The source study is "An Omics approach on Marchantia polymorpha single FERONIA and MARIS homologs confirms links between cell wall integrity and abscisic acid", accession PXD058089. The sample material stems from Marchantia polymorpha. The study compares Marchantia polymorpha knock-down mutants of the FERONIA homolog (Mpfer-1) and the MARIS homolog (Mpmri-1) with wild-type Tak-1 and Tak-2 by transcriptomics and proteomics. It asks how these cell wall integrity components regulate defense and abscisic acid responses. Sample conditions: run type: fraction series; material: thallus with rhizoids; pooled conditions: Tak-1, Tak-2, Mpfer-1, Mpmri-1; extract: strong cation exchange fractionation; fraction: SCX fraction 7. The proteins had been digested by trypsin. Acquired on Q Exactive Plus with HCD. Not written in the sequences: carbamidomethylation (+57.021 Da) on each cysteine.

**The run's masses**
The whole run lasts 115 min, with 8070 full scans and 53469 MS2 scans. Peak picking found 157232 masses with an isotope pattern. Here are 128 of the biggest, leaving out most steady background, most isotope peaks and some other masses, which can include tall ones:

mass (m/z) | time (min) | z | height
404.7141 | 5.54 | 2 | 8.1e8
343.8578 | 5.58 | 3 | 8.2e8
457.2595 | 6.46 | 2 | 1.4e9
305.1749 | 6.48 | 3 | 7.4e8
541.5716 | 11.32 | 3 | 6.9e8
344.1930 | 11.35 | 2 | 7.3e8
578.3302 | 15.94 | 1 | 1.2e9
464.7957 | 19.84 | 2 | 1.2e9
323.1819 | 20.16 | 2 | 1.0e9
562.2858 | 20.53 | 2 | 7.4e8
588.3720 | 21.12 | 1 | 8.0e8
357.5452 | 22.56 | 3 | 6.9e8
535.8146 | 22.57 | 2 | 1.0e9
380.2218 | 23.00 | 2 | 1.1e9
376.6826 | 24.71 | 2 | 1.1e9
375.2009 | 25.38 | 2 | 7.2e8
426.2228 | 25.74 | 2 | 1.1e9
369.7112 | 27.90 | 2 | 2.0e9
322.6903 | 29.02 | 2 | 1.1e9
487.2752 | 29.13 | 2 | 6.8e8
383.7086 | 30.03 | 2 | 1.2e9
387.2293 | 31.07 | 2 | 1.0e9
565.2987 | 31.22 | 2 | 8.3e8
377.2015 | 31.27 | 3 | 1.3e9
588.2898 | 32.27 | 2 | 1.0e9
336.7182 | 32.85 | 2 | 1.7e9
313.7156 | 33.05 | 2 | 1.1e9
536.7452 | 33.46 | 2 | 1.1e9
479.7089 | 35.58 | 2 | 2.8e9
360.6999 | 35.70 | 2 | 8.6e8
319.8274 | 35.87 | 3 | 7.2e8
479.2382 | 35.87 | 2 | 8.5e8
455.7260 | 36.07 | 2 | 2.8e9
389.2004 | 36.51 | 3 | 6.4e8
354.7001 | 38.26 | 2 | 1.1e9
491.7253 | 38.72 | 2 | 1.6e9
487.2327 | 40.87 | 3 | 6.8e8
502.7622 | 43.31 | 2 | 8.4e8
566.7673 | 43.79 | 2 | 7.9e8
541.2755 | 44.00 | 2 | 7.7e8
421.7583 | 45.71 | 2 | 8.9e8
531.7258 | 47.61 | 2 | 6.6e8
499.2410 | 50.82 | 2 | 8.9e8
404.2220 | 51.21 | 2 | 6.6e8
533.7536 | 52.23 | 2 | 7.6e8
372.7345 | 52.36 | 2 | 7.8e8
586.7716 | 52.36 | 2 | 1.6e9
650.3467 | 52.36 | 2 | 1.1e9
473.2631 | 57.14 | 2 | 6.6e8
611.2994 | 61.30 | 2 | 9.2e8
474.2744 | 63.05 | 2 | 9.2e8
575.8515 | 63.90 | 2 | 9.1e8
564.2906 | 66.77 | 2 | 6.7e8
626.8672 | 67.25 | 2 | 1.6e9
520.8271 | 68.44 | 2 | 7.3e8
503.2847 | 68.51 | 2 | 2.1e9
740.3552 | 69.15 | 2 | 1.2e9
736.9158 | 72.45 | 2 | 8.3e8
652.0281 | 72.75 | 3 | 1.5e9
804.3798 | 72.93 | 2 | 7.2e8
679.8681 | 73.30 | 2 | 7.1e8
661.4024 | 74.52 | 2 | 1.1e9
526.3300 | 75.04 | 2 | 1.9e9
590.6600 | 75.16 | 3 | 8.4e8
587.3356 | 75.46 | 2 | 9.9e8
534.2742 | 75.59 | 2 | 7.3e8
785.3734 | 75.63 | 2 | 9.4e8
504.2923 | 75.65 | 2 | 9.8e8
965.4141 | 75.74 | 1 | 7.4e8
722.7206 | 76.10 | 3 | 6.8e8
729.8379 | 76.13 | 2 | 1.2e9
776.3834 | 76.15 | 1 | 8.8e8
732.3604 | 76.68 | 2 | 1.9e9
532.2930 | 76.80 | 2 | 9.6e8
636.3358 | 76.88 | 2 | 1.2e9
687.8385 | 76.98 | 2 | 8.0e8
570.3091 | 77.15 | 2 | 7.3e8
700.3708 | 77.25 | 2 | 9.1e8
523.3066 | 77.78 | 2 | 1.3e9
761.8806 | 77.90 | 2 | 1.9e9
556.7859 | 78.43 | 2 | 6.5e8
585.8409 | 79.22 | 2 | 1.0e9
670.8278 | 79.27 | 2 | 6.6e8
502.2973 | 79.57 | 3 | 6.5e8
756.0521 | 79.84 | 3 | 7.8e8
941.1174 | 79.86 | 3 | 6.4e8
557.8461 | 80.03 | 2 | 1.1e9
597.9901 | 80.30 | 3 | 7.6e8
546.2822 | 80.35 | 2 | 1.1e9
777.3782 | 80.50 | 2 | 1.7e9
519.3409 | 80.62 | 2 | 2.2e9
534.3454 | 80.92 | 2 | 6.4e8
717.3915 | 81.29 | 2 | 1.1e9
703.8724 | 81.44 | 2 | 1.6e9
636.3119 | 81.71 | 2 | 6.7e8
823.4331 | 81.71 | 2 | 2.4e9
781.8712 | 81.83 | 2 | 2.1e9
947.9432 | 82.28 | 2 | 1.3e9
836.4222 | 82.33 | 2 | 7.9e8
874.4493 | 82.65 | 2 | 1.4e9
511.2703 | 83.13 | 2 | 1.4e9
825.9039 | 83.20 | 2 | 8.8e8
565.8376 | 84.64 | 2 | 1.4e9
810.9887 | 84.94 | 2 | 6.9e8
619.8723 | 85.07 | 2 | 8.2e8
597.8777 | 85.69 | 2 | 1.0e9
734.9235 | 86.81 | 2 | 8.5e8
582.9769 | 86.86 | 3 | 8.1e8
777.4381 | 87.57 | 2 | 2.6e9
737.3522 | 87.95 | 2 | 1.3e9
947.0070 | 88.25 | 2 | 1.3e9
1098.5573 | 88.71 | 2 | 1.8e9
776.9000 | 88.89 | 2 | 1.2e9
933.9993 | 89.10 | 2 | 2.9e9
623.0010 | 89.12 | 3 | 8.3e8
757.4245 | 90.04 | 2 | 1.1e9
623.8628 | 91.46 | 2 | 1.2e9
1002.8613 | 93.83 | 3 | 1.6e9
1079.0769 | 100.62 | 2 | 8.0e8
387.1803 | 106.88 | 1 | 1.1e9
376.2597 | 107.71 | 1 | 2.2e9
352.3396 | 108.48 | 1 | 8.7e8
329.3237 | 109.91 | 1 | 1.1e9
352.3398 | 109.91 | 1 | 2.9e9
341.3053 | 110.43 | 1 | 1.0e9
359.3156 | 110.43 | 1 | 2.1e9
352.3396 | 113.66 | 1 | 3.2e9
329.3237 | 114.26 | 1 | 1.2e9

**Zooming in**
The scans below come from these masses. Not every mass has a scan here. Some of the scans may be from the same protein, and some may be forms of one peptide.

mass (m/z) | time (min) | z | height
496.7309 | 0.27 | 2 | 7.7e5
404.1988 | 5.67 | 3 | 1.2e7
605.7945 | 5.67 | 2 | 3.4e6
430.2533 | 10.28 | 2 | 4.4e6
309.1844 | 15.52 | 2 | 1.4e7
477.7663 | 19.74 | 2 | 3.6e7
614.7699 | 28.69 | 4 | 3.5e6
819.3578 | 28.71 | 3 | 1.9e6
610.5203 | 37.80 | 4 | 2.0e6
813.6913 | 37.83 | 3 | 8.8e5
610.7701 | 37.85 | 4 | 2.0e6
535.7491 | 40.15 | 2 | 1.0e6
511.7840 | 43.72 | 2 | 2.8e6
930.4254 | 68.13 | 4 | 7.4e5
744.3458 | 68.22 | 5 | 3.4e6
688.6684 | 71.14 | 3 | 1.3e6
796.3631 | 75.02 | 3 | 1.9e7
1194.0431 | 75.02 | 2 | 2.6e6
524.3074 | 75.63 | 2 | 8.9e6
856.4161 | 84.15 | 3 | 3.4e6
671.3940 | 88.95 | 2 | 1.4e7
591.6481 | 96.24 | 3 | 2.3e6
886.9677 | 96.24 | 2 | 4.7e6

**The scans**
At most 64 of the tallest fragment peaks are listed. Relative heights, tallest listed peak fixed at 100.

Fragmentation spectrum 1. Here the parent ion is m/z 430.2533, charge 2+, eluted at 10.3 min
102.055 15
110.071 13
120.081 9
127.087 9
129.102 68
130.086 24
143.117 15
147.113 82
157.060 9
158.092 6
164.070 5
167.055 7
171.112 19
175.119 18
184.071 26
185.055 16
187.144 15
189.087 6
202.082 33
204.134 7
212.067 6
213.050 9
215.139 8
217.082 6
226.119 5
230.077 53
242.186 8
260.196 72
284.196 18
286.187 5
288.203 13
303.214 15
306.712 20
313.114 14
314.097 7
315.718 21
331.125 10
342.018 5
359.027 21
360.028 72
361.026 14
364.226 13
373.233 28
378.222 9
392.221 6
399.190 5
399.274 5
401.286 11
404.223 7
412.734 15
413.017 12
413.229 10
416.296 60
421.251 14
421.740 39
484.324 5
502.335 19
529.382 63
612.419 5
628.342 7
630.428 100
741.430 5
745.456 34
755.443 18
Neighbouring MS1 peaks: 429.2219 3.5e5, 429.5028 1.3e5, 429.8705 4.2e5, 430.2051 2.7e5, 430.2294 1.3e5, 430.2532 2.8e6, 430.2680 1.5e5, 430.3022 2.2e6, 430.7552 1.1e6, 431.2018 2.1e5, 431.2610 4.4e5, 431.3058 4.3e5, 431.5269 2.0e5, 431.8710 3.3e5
Ion assignments:
mz,ion
147.113,y1 +K
303.214,y2 +R
416.296,y3 +I
529.382,y4 +I
630.428,y5 +T
315.718,y5++
745.456,y6 +D
373.233,y6++
230.077,b2 +ND
331.125,b3 +T
129.102,y1-H2O
130.086,y1-NH3
286.187,y2-NH3
399.274,y3-NH3
612.419,y5-H2O
306.712,y5-H2O++
364.226,y6-H2O++
212.067,b2-H2O
213.050,b2-NH3
313.114,b3-H2O
314.097,b3-NH3
202.082,a2
421.251,precursor-H2O++
421.740,precursor-NH3++
187.144,int TI-CO
189.087,int DT-CO
215.139,int TI
217.082,int DT
484.324,int TIIR
Top hit: NDTIIRK
Estimated probability: 99%
Also possible: none in contention
Source protein: Mago nashi-like protein (AXG93_961s1310, A0A176VSR5)

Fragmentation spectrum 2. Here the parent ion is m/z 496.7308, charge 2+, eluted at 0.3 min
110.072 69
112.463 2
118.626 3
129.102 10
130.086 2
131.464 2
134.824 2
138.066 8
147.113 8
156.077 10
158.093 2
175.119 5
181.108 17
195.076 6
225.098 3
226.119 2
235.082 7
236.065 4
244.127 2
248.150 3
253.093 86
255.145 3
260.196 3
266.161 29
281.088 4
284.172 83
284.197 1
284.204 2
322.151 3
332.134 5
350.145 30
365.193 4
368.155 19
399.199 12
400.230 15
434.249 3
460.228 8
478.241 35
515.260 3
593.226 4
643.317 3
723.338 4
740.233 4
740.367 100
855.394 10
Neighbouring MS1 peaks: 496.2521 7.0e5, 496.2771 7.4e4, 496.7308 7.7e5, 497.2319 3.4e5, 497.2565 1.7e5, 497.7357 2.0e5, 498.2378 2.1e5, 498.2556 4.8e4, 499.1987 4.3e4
Ion assignments:
mz,ion
175.119,y1 +R
400.230,y3 +QP
515.260,y4 +D
643.317,y5 +Q
740.367,y6 +P
855.394,y7 +D
253.093,b2 +HD
350.145,b3 +P
593.226,b5 +QD
158.093,y1-NH3
255.145,y2-NH3
723.338,y6-NH3
235.082,b2-H2O
332.134,b3-H2O
225.098,a2
322.151,a3
226.119,int PQ
110.072,imm H
Top hit: HDPQDQPR
Estimated probability: 99%
Also possible: none in contention
Source protein: START domain-containing protein (Mp_1g00880, A0AAF6AK39)

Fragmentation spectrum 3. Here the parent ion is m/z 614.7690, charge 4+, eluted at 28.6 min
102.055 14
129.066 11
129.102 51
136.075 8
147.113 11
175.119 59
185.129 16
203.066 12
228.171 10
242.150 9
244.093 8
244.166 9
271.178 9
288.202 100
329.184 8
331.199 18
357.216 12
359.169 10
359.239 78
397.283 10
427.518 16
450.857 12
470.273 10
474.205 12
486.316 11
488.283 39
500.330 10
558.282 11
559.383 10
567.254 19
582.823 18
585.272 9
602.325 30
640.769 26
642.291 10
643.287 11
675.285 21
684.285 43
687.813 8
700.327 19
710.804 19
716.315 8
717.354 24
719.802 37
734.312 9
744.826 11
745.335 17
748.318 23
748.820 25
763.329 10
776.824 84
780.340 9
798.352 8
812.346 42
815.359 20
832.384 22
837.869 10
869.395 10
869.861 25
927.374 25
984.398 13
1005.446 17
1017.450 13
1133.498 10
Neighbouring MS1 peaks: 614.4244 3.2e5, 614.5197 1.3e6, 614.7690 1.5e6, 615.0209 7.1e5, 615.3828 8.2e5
Ion assignments:
mz,ion
175.119,y1 +R
288.202,y2 +L
359.239,y3 +A
488.283,y4 +E
602.325,y5 +N
717.354,y6 +D
832.384,y7 +D
1017.450,y10 +GGA
203.066,b2 +SD
359.169,b3 +R
585.272,b5 +PE
642.291,b6 +G
1005.446,b9 +PEH
1133.498,b10 +Q
567.254,b10++
640.769,b11++ +M(ox)
427.518,b11+++
684.285,b12++ +S
719.802,b13++ +A
748.318,b14++ +G
776.824,b15++ +G
812.346,b16++ +A
869.861,b17++ +D
927.374,b18++ +D
984.398,b19++ +N
271.178,y2-NH3
470.273,y4-H2O
700.327,y6-NH3
815.359,y7-NH3
675.285,b12-H2O++
710.804,b13-H2O++
129.066,int AG
185.129,int AL
244.093,int NE
102.055,imm E
748.820,b14++ isotope
Top hit: SDRPEGPEHQM(ox)SAGGADDNEALR selected as M+1
Estimated probability: 99%
Also possible: none in contention
Source protein: Uncharacterized protein (AXG93_441s1190, A0A176W2S6)

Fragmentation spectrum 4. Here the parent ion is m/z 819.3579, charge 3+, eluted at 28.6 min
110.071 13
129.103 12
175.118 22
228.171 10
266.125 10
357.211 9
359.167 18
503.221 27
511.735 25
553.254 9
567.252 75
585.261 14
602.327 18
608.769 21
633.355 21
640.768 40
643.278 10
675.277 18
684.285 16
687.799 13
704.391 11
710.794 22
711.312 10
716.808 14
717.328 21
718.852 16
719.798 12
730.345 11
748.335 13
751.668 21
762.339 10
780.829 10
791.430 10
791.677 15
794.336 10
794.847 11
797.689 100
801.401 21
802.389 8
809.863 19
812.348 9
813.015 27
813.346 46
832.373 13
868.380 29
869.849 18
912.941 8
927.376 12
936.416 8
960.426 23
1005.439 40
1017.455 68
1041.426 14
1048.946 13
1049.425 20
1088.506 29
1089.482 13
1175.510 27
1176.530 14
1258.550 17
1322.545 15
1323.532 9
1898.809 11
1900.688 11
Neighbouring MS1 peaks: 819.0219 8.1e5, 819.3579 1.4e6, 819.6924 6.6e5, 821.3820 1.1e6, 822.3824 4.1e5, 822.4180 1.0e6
Ion assignments:
mz,ion
175.118,y1 +R
602.327,y5
832.373,y7 +DD
960.426,y9 +GA
1017.455,y10 +G
1088.506,y11 +A
1175.510,y12 +S
1322.545,y13 +M(ox)
794.336,y15++ +HQ
1048.946,y20++
751.668,y21+++ +R
359.167,b3 +SDR
585.261,b5 +PE
868.380,b8 +GPE
1005.439,b9 +H
503.221,b9++
567.252,b10++ +Q
640.768,b11++ +M(ox)
684.285,b12++ +S
719.798,b13++ +A
812.348,b16++ +GGA
869.849,b17++ +D
927.376,b18++ +D
716.808,y14-H2O++
762.339,y15-CH4SO++
675.277,b12-H2O++
710.794,b13-H2O++
797.689,precursor-CH4SO+++
813.015,precursor-H2O+++
813.346,precursor-NH3+++
266.125,int HQ
110.071,imm H
Top hit: SDRPEGPEHQM(ox)SAGGADDNEALR selected as M+1
Estimated probability: 99%
Also possible: none in contention
Source protein: Uncharacterized protein (AXG93_441s1190, A0A176W2S6)

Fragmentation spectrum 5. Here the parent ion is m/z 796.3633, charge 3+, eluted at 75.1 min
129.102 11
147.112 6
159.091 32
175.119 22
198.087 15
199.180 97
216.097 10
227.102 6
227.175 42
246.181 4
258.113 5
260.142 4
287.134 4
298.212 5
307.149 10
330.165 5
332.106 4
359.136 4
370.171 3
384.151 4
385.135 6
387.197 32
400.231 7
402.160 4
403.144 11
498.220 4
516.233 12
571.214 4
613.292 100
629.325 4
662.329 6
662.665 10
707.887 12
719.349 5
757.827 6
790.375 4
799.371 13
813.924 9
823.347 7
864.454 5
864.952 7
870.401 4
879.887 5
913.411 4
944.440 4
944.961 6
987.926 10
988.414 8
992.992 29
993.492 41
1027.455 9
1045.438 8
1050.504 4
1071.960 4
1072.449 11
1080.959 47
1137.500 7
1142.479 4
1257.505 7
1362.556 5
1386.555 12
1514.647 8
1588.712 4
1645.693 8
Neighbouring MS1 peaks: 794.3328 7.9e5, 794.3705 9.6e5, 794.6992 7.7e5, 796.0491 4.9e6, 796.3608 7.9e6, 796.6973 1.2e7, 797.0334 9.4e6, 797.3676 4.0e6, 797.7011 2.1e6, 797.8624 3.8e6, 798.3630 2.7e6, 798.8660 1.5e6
Ion assignments:
mz,ion
175.119,y1 +R
387.197,y3 +PD
613.292,y5 +PE
307.149,y5++
799.371,y6 +W
913.411,y7 +N
1027.455,y8 +N
1142.479,y9 +D
1257.505,y10 +D
1386.555,y11 +E
1514.647,y12 +K
757.827,y12++
1645.693,y13 +M
823.347,y13++
879.887,y14++ +I
987.926,y16++ +SE
1045.438,y17++ +D
1080.959,y18++ +A
1137.500,y19++ +I
227.175,b2 +II
298.212,b3 +A
1588.712,b14
370.171,y3-NH3
1071.960,y18-H2O++
1072.449,y18-NH3++
199.180,a2
227.102,int PE
260.142,int MK
330.165,int SEI
332.106,int DSE
403.144,int ADSE
159.091,imm W
Top hit: IIADSEIMKEDDNNWPEPDR
Estimated probability: 99%
Also possible: none in contention
Source protein: Mago nashi-like protein (AXG93_961s1310, A0A176VSR5)

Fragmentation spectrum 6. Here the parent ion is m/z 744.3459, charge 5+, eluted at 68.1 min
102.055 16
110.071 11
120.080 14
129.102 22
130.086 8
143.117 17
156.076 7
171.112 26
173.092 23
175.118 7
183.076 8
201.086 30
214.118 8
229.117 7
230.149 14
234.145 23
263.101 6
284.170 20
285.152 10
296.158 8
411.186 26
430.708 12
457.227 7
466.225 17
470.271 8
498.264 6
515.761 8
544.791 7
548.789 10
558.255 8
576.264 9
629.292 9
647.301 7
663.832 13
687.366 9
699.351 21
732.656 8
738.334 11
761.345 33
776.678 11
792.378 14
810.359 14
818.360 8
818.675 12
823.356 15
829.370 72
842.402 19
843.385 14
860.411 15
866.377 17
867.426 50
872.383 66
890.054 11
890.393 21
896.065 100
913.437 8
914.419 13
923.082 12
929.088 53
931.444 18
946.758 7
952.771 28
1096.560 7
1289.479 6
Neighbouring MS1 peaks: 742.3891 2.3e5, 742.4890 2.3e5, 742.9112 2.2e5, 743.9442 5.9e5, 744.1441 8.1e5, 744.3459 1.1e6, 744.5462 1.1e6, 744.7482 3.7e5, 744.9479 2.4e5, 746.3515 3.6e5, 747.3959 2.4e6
Ion assignments:
mz,ion
234.145,y2 +SK
470.271,y4 +HV
867.426,y8
498.264,y9++ +K
1096.560,y10 +T
548.789,y10++
663.832,y12++ +TE
699.351,y13++ +A
792.378,y15++ +GE
738.334,y20+++
776.678,y21+++ +D
810.359,y22+++ +T
829.370,y23+++ +G
872.383,y24+++ +E
896.065,y25+++ +A
929.088,y26+++ +V
952.771,y27+++ +A
201.086,b2 +EA
576.264,b5 +LDF
647.301,b6 +A
761.345,b7 +N
860.411,b8 +V
931.444,b9 +A
129.102,y1-H2O
130.086,y1-NH3
183.076,b2-H2O
296.158,b3-H2O
411.186,b4-H2O
558.255,b5-H2O
629.292,b6-H2O
842.402,b8-H2O
843.385,b8-NH3
913.437,b9-H2O
914.419,b9-NH3
102.055,a1
173.092,a2
143.117,int VA-CO
171.112,int VA
214.118,int NV
229.117,int LD
230.149,int TK
263.101,int DF
285.152,int ANV
110.071,imm H
120.080,imm F
Top hit: EALDFANVAVAEGTDDRENDGEATETKPNGEHVSK selected as M+2
Estimated probability: 95%
Also possible: none in contention
Source protein: Uncharacterized protein (AXG93_441s1190, A0A176W2S6)

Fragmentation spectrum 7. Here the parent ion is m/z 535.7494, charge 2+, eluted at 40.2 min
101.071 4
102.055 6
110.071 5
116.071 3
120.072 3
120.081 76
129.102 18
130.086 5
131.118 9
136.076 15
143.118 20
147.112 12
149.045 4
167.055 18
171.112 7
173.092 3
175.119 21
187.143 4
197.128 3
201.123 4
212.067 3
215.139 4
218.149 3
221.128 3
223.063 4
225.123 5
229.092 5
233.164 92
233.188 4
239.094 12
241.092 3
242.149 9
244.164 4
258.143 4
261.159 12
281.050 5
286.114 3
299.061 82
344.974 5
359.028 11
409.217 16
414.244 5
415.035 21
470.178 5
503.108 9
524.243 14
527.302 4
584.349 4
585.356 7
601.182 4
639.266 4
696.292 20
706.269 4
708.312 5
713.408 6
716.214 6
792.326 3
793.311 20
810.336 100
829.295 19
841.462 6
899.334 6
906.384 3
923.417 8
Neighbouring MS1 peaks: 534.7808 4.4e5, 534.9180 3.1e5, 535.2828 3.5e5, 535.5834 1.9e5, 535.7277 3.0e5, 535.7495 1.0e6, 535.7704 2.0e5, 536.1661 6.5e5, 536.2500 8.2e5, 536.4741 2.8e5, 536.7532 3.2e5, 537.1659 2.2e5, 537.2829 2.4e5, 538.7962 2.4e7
Ion assignments:
mz,ion
175.119,y1 +R
409.217,y3 +AY
524.243,y4 +D
639.266,y5 +D
696.292,y6 +G
810.336,y7 +N
923.417,y8 +I
261.159,b2 +FI
792.326,y7-H2O
793.311,y7-NH3
906.384,y8-NH3
233.164,a2
120.081,imm F
136.076,imm Y
Top hit: FINGDDAYR
Estimated probability: 99%
Also possible: none in contention
Source protein: START domain-containing protein (Mp_1g00880, A0AAF6AK39)

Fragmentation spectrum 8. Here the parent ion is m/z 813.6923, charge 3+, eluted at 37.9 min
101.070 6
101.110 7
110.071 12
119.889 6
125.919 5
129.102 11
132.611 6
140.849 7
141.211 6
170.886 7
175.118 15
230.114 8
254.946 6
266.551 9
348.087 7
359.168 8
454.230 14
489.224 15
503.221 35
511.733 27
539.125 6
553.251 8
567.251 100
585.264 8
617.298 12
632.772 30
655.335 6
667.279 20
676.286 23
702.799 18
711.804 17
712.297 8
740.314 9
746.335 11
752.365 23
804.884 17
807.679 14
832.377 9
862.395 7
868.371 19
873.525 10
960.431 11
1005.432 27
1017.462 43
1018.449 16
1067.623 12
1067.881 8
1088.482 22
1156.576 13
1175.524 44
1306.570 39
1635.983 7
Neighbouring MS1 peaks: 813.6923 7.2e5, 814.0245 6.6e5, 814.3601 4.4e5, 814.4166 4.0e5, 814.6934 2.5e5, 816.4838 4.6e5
Ion assignments:
mz,ion
175.118,y1 +R
832.377,y7
960.431,y9 +GA
1017.462,y10 +G
1088.482,y11 +A
1175.524,y12 +S
1306.570,y13 +M
746.335,y21+++
359.168,b3 +SDR
585.264,b5 +PE
868.371,b8 +GPE
1005.432,b9 +H
503.221,b9++
567.251,b10++ +Q
632.772,b11++ +M
676.286,b12++ +S
711.804,b13++ +A
740.314,b14++ +G
667.279,b12-H2O++
702.799,b13-H2O++
807.679,precursor-H2O+++
101.070,imm Q
110.071,imm H
Top hit: SDRPEGPEHQMSAGGADDNEALR
Estimated probability: 99%
Also possible: none in contention
Source protein: Uncharacterized protein (AXG93_441s1190, A0A176W2S6)

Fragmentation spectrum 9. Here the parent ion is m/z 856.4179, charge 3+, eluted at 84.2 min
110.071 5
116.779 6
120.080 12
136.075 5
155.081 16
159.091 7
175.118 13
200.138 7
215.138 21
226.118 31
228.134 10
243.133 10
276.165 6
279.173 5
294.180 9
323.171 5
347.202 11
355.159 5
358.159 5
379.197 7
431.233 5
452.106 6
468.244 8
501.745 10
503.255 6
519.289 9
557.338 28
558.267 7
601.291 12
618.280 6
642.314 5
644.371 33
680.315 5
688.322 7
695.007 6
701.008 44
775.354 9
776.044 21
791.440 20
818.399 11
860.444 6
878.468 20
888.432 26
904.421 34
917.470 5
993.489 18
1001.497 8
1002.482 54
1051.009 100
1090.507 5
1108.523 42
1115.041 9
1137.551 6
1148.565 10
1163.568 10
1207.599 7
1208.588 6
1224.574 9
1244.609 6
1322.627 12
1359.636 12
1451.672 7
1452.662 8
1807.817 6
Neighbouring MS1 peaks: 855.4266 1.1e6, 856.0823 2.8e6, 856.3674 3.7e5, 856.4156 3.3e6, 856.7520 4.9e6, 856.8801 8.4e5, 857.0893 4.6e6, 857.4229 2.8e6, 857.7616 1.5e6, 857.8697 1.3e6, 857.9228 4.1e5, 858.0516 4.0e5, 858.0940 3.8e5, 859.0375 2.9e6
Ion assignments:
mz,ion
175.118,y1 +R
276.165,y2 +T
347.202,y3 +A
557.338,y5 +PI
279.173,y5++
644.371,y6 +S
791.440,y7 +F
878.468,y8 +S
993.489,y9 +D
1108.523,y10 +D
1207.599,y11 +V
1322.627,y12 +D
1451.672,y13 +E
601.291,b5
688.322,b6 +S
775.354,b7 +S
888.432,b8 +L
1002.482,b9 +N
501.745,b9++
1244.609,b11 +IE
1359.636,b12 +D
680.315,b12++
1090.507,y10-H2O
860.444,a8
200.138,int LN-CO
215.138,int EI-CO
228.134,int LN
243.133,int EI
358.159,int IED
120.080,imm F
Top hit: SDREISSLNIEDVDDSFSPIATR selected as M+1
Estimated probability: 99%
Also possible: none in contention
Source protein: Uncharacterized protein (AXG93_441s1190, A0A176W2S6)

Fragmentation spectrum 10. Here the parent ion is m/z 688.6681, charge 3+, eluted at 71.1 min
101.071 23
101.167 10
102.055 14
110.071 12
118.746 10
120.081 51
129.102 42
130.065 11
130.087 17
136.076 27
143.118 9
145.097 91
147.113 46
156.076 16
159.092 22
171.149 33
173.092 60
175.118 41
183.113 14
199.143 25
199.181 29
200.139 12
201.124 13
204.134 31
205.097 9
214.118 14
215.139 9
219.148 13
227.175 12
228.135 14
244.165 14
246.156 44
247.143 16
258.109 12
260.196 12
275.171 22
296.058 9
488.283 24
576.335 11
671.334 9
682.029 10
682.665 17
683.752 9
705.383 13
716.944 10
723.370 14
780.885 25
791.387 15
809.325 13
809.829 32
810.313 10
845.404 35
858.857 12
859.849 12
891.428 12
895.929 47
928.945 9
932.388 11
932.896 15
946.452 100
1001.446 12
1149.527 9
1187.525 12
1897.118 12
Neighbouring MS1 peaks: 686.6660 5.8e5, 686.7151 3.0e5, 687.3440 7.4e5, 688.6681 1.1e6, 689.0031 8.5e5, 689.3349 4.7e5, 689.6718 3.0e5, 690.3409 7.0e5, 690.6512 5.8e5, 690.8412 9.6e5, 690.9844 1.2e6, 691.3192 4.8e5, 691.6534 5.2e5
Ion assignments:
mz,ion
147.113,y1 +K
204.134,y2 +G
275.171,y3 +A
576.335,y6 +STL
705.383,y7 +E
723.370,y13++
780.885,y14++ +D
845.404,y15++ +E
895.929,y16++ +T
946.452,y17++ +T
173.092,b2 +TA
129.102,y1-H2O
130.087,y1-NH3
145.097,a2
682.665,precursor-H2O+++
215.139,int TL
102.055,imm E
159.092,imm W
Top hit: TATTEDRPVSDWESTLAGK
Estimated probability: 99%
Also possible: none in contention
Source protein: LNS2/PITP domain-containing protein (AXG93_4139s1030, A0A176VPL7)

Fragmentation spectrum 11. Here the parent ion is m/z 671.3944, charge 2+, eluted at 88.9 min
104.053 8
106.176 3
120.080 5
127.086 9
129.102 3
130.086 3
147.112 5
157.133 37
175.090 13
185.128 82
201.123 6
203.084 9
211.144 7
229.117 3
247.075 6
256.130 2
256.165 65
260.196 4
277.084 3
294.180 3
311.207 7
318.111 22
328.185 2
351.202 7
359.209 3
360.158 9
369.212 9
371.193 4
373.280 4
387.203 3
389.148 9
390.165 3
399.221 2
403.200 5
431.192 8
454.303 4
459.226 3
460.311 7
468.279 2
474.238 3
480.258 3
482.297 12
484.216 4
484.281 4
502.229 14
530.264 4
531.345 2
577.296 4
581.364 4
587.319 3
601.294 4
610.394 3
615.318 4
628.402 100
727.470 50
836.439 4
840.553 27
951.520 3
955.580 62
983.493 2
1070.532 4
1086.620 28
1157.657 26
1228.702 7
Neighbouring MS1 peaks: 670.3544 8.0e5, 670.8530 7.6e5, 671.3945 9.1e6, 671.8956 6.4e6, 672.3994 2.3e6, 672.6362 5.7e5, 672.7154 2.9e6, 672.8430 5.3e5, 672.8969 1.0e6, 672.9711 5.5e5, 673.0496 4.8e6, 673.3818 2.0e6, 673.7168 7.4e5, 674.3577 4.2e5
Ion assignments:
mz,ion
147.112,y1 +K
260.196,y2 +L
373.280,y3 +L
460.311,y4 +S
531.345,y5 +A
628.402,y6 +P
727.470,y7 +V
840.553,y8 +I
955.580,y9 +D
1086.620,y10 +M
1157.657,y11 +A
1228.702,y12 +A
185.128,b2 +LA
256.165,b3 +A
387.203,b4 +M
502.229,b5 +D
615.318,b6 +I
129.102,y1-H2O
130.086,y1-NH3
610.394,y6-H2O
484.216,b5-H2O
157.133,a2
359.209,a4
474.238,a5
587.319,a6
175.090,int AM-CO
201.123,int SL
203.084,int AM
229.117,int DI
247.075,int MD
256.130,int PAS
318.111,int AMD
328.185,int DIV
360.158,int MDI
369.212,int PASL
389.148,int AAMD
431.192,int AMDI
459.226,int MDIV
482.297,int PASLL
104.053,imm M
Top hit: LAAMDIVPASLLK
Estimated probability: 99%
Also possible: none in contention
Source protein: DNA gyrase subunit A, chloroplastic/mitochondrial (AXG93_3218s1270, A0A176WHT3)

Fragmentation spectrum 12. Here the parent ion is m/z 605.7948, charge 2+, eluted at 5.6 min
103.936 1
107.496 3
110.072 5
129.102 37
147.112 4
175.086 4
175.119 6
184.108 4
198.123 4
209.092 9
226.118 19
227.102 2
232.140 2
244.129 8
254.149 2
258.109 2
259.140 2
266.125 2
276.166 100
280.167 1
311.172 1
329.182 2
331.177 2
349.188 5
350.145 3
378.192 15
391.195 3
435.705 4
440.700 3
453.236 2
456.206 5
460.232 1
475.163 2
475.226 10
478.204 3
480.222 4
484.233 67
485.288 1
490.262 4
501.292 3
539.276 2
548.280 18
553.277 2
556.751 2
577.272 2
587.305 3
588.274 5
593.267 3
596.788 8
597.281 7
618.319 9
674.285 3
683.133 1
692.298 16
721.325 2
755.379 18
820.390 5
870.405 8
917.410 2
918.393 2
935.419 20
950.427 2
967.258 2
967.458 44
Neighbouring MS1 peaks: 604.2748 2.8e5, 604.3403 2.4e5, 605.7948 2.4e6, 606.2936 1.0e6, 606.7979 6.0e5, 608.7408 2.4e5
Ion assignments:
mz,ion
175.119,y1 +R
276.166,y2 +T
391.195,y3 +D
490.262,y4 +V
618.319,y5 +Q
755.379,y6 +H
378.192,y6++
870.405,y7 +D
435.705,y7++
967.458,y8 +P
484.233,y8++
548.280,y9++ +K
244.129,b2 +DK
456.206,b4 +PD
593.267,b5 +H
721.325,b6 +Q
820.390,b7 +V
935.419,b8 +D
259.140,y2-NH3
950.427,y8-NH3
475.226,y8-H2O++
539.276,y9-H2O++
226.118,b2-H2O
227.102,b2-NH3
917.410,b8-H2O
918.393,b8-NH3
596.788,precursor-H2O++
597.281,precursor-NH3++
266.125,int HQ
350.145,int PDH
478.204,int PDHQ
480.222,int DHQV
577.272,int PDHQV
692.298,int PDHQVD
110.072,imm H
Top hit: DKPDHQVDTR
Estimated probability: 99%
Also possible: none in contention
Source protein: Uncharacterized protein (AXG93_441s1190, A0A176W2S6)

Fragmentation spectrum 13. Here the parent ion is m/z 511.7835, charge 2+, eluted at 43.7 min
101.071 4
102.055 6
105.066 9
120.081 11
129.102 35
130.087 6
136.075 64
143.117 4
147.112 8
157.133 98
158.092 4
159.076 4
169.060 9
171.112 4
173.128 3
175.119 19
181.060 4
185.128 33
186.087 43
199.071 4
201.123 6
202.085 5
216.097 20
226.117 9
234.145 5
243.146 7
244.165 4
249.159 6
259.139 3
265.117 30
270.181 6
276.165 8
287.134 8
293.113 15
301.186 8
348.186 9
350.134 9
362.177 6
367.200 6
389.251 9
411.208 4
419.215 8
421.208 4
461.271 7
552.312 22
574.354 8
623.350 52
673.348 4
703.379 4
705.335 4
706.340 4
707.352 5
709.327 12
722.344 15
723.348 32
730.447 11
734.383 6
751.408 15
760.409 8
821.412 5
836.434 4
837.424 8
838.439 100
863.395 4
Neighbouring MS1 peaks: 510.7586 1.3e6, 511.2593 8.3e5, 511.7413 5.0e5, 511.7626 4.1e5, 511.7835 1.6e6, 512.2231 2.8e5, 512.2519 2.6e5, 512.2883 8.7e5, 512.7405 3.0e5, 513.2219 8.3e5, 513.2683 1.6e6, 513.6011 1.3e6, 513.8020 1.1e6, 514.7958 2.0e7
Ion assignments:
mz,ion
175.119,y1 +R
276.165,y2 +T
389.251,y3 +L
552.312,y4 +Y
623.350,y5 +A
751.408,y6 +Q
838.439,y7 +S
185.128,b2 +AI
158.092,y1-NH3
259.139,y2-NH3
734.383,y6-NH3
367.200,y6-H2O++
821.412,y7-NH3
411.208,y7-NH3++
157.133,a2
244.165,a3
173.128,int IS-CO
201.123,int IS
216.097,int SQ
287.134,int SQA
101.071,imm Q
136.075,imm Y
Top hit: AISQAYLTR
Estimated probability: 99%
Also possible: none in contention
Source protein: LNS2/PITP domain-containing protein (AXG93_4139s1030, A0A176VPL7)

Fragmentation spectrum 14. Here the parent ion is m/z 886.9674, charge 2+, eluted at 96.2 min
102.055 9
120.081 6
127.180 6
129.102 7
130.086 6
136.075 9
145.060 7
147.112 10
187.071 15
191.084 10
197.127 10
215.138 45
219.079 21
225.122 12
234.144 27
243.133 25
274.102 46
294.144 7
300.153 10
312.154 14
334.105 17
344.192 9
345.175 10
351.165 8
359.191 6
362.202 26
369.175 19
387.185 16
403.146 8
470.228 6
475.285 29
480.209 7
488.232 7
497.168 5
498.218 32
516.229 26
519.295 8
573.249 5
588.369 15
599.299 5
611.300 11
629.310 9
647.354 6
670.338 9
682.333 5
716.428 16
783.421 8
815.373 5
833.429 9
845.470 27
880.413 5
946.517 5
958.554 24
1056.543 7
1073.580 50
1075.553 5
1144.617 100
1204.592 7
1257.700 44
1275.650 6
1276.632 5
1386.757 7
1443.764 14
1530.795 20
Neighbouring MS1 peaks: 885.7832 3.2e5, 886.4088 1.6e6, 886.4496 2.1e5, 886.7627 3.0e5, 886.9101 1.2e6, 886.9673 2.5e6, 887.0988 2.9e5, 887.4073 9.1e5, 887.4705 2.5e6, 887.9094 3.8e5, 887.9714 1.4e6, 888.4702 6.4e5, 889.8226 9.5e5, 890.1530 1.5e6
Ion assignments:
mz,ion
147.112,y1 +K
234.144,y2 +S
362.202,y3 +Q
475.285,y4 +L
588.369,y5 +L
716.428,y6 +Q
845.470,y7 +E
958.554,y8 +L
1073.580,y9 +D
1144.617,y10 +A
1257.700,y11 +I
1443.764,y13 +GE
1530.795,y14 +S
243.133,b2 +EL
387.185,b4 +SG
516.229,b5 +E
629.310,b6 +I
815.373,b8 +AD
129.102,y1-H2O
130.086,y1-NH3
344.192,y3-H2O
345.175,y3-NH3
225.122,b2-H2O
312.154,b3-H2O
369.175,b4-H2O
498.218,b5-H2O
611.300,b6-H2O
682.333,b7-H2O
102.055,a1
215.138,a2
359.191,a4
488.232,a5
145.060,int SG
187.071,int GE
274.102,int SGE
300.153,int GEI
Top hit: ELSGEIADLEQLLQSK
Estimated probability: 99%
Also possible: none in contention
Source protein: DNA gyrase subunit A, chloroplastic/mitochondrial (AXG93_3218s1270, A0A176WHT3)
Likely co-fragmented peptide: M(ox)ADYAEELWQMLQK/2 at m/z 886.41, with b2 219.079, b3 334.105, b4 497.168, y4 519.295, y5 647.354, y6 833.429, y7 946.517, y8 1075.553, y9 1204.592

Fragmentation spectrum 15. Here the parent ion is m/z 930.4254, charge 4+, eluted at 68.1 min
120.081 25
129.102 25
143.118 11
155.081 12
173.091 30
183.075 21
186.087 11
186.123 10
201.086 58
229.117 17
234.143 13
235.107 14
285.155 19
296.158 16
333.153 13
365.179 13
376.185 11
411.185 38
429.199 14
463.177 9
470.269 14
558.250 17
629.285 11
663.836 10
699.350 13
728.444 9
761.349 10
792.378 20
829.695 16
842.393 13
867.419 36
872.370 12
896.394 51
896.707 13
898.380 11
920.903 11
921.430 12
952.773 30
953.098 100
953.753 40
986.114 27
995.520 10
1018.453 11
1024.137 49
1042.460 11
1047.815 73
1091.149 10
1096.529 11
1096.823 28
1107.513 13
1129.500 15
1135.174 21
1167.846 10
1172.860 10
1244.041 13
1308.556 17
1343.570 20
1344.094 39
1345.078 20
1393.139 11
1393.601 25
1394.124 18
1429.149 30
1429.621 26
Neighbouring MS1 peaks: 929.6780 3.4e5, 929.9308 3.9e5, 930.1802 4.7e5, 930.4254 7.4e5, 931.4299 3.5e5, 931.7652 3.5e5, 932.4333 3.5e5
Ion assignments:
mz,ion
234.143,y2 +SK
470.269,y4 +HV
867.419,y8
995.520,y9 +K
663.836,y12++ +TET
699.350,y13++ +A
792.378,y15++ +GE
1107.513,y20++
1244.041,y23++ +GTD
829.695,y23+++
1308.556,y24++ +E
1344.094,y25++ +A
896.394,y25+++
1393.601,y26++ +V
1429.149,y27++ +A
953.098,y27+++
986.114,y28+++ +V
1024.137,y29+++ +N
1047.815,y30+++ +A
1096.823,y31+++ +F
1135.174,y32+++ +D
1172.860,y33+++ +L
201.086,b2 +EA
429.199,b4 +LD
761.349,b7 +FAN
129.102,y1-H2O
183.075,b2-H2O
296.158,b3-H2O
411.185,b4-H2O
558.250,b5-H2O
629.285,b6-H2O
842.393,b8-H2O
173.091,a2
186.087,int AN
229.117,int LD
285.155,int ANV
333.153,int FAN
376.185,int LDF
120.081,imm F
Top hit: EALDFANVAVAEGTDDREN(deam)DGEATETKPNGEHVSK selected as M+2
Estimated probability: 90%
Also possible: none in contention
Source protein: Uncharacterized protein (AXG93_441s1190, A0A176W2S6)

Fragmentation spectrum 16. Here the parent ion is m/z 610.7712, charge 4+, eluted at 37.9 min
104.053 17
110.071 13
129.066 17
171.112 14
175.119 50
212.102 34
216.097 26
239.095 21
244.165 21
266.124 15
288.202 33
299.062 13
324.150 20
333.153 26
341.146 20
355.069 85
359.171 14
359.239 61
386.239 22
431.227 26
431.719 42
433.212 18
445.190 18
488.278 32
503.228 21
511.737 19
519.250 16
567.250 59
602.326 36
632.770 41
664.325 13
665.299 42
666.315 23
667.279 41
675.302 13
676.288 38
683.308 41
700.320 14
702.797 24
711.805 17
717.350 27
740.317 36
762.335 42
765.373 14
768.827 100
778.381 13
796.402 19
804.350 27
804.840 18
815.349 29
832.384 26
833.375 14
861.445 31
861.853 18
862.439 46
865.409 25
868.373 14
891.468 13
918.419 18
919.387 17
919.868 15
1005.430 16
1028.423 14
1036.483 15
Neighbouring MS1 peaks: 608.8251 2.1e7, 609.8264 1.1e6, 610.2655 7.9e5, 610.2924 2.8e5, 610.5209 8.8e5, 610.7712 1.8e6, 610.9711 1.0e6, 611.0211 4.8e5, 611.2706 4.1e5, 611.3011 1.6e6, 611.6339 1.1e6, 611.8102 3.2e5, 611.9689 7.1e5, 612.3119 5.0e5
Ion assignments:
mz,ion
175.119,y1 +R
288.202,y2 +L
359.239,y3 +A
488.278,y4 +E
602.326,y5 +N
717.350,y6 +D
832.384,y7 +D
359.171,b3 +SDR
868.373,b8
1005.430,b9 +H
503.228,b9++
567.250,b10++ +Q
632.770,b11++ +M
676.288,b12++ +S
711.805,b13++ +A
740.317,b14++ +G
768.827,b15++ +G
804.350,b16++ +A
861.853,b17++ +D
919.387,b18++ +D
700.320,y6-NH3
815.349,y7-NH3
667.279,b12-H2O++
702.797,b13-H2O++
129.066,int AG
216.097,int SAG
266.124,int HQ
104.053,imm M
110.071,imm H
Top hit: SDRPEGPEHQMSAGGADDNEALR selected as M+1
Estimated probability: 99%
Also possible: none in contention
Source protein: Uncharacterized protein (AXG93_441s1190, A0A176W2S6)

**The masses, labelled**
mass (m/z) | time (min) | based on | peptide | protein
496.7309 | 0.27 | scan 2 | HDPQDQPR | START domain-containing protein (A0AAF6AK39)
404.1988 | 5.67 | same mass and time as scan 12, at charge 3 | DKPDHQVDTR | Uncharacterized protein (A0A176W2S6)
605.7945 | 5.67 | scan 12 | DKPDHQVDTR | Uncharacterized protein (A0A176W2S6)
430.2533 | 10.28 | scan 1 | NDTIIRK | Mago nashi-like protein (A0A176VSR5)
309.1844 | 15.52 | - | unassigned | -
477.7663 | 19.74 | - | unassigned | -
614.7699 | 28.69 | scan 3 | SDRPEGPEHQM(ox)SAGGADDNEALR selected as M+1 | Uncharacterized protein (A0A176W2S6)
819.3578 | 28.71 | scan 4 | SDRPEGPEHQM(ox)SAGGADDNEALR selected as M+1 | Uncharacterized protein (A0A176W2S6)
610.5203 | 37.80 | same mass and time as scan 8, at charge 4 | SDRPEGPEHQMSAGGADDNEALR | Uncharacterized protein (A0A176W2S6)
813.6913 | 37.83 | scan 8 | SDRPEGPEHQMSAGGADDNEALR | Uncharacterized protein (A0A176W2S6)
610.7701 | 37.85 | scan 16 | SDRPEGPEHQMSAGGADDNEALR selected as M+1 | Uncharacterized protein (A0A176W2S6)
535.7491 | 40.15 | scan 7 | FINGDDAYR | START domain-containing protein (A0AAF6AK39)
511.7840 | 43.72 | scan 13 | AISQAYLTR | LNS2/PITP domain-containing protein (A0A176VPL7)
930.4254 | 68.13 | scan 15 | EALDFANVAVAEGTDDREN(deam)DGEATETKPNGEHVSK selected as M+2 | Uncharacterized protein (A0A176W2S6)
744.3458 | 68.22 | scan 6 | EALDFANVAVAEGTDDRENDGEATETKPNGEHVSK selected as M+2 | Uncharacterized protein (A0A176W2S6)
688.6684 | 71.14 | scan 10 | TATTEDRPVSDWESTLAGK | LNS2/PITP domain-containing protein (A0A176VPL7)
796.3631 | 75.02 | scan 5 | IIADSEIMKEDDNNWPEPDR | Mago nashi-like protein (A0A176VSR5)
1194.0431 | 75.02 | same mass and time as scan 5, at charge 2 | IIADSEIMKEDDNNWPEPDR | Mago nashi-like protein (A0A176VSR5)
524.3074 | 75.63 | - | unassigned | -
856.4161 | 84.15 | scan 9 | SDREISSLNIEDVDDSFSPIATR selected as M+1 | Uncharacterized protein (A0A176W2S6)
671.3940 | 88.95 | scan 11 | LAAMDIVPASLLK | DNA gyrase subunit A, chloroplastic/mitochondrial (A0A176WHT3)
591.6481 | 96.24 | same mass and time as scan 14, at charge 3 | ELSGEIADLEQLLQSK | DNA gyrase subunit A, chloroplastic/mitochondrial (A0A176WHT3)
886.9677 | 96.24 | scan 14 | ELSGEIADLEQLLQSK | DNA gyrase subunit A, chloroplastic/mitochondrial (A0A176WHT3)

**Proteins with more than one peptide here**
- Scans 1 and 5: 2 peptides of Mago nashi-like protein (AXG93_961s1310, A0A176VSR5). These scans cover residues 45-51 and 66-85 of its 149 residues.
- Scans 2 and 7: 2 peptides of START domain-containing protein (Mp_1g00880, A0AAF6AK39). These scans cover residues 79-86 and 662-670 of its 779 residues.
- Scans 3, 4, 6, 8, 9, 12, 15 and 16: 4 peptides of Uncharacterized protein (AXG93_441s1190, A0A176W2S6). These scans cover residues 168-202, 281-303, 415-437 and 1625-1634 of its 1893 residues.
- Scans 10 and 13: 2 peptides of LNS2/PITP domain-containing protein (AXG93_4139s1030, A0A176VPL7). These scans cover residues 436-454 and 782-790 of its 1371 residues.
- Scans 11 and 14: 2 peptides of DNA gyrase subunit A, chloroplastic/mitochondrial (AXG93_3218s1270, A0A176WHT3). These scans cover residues 584-599 and 839-851 of its 990 residues.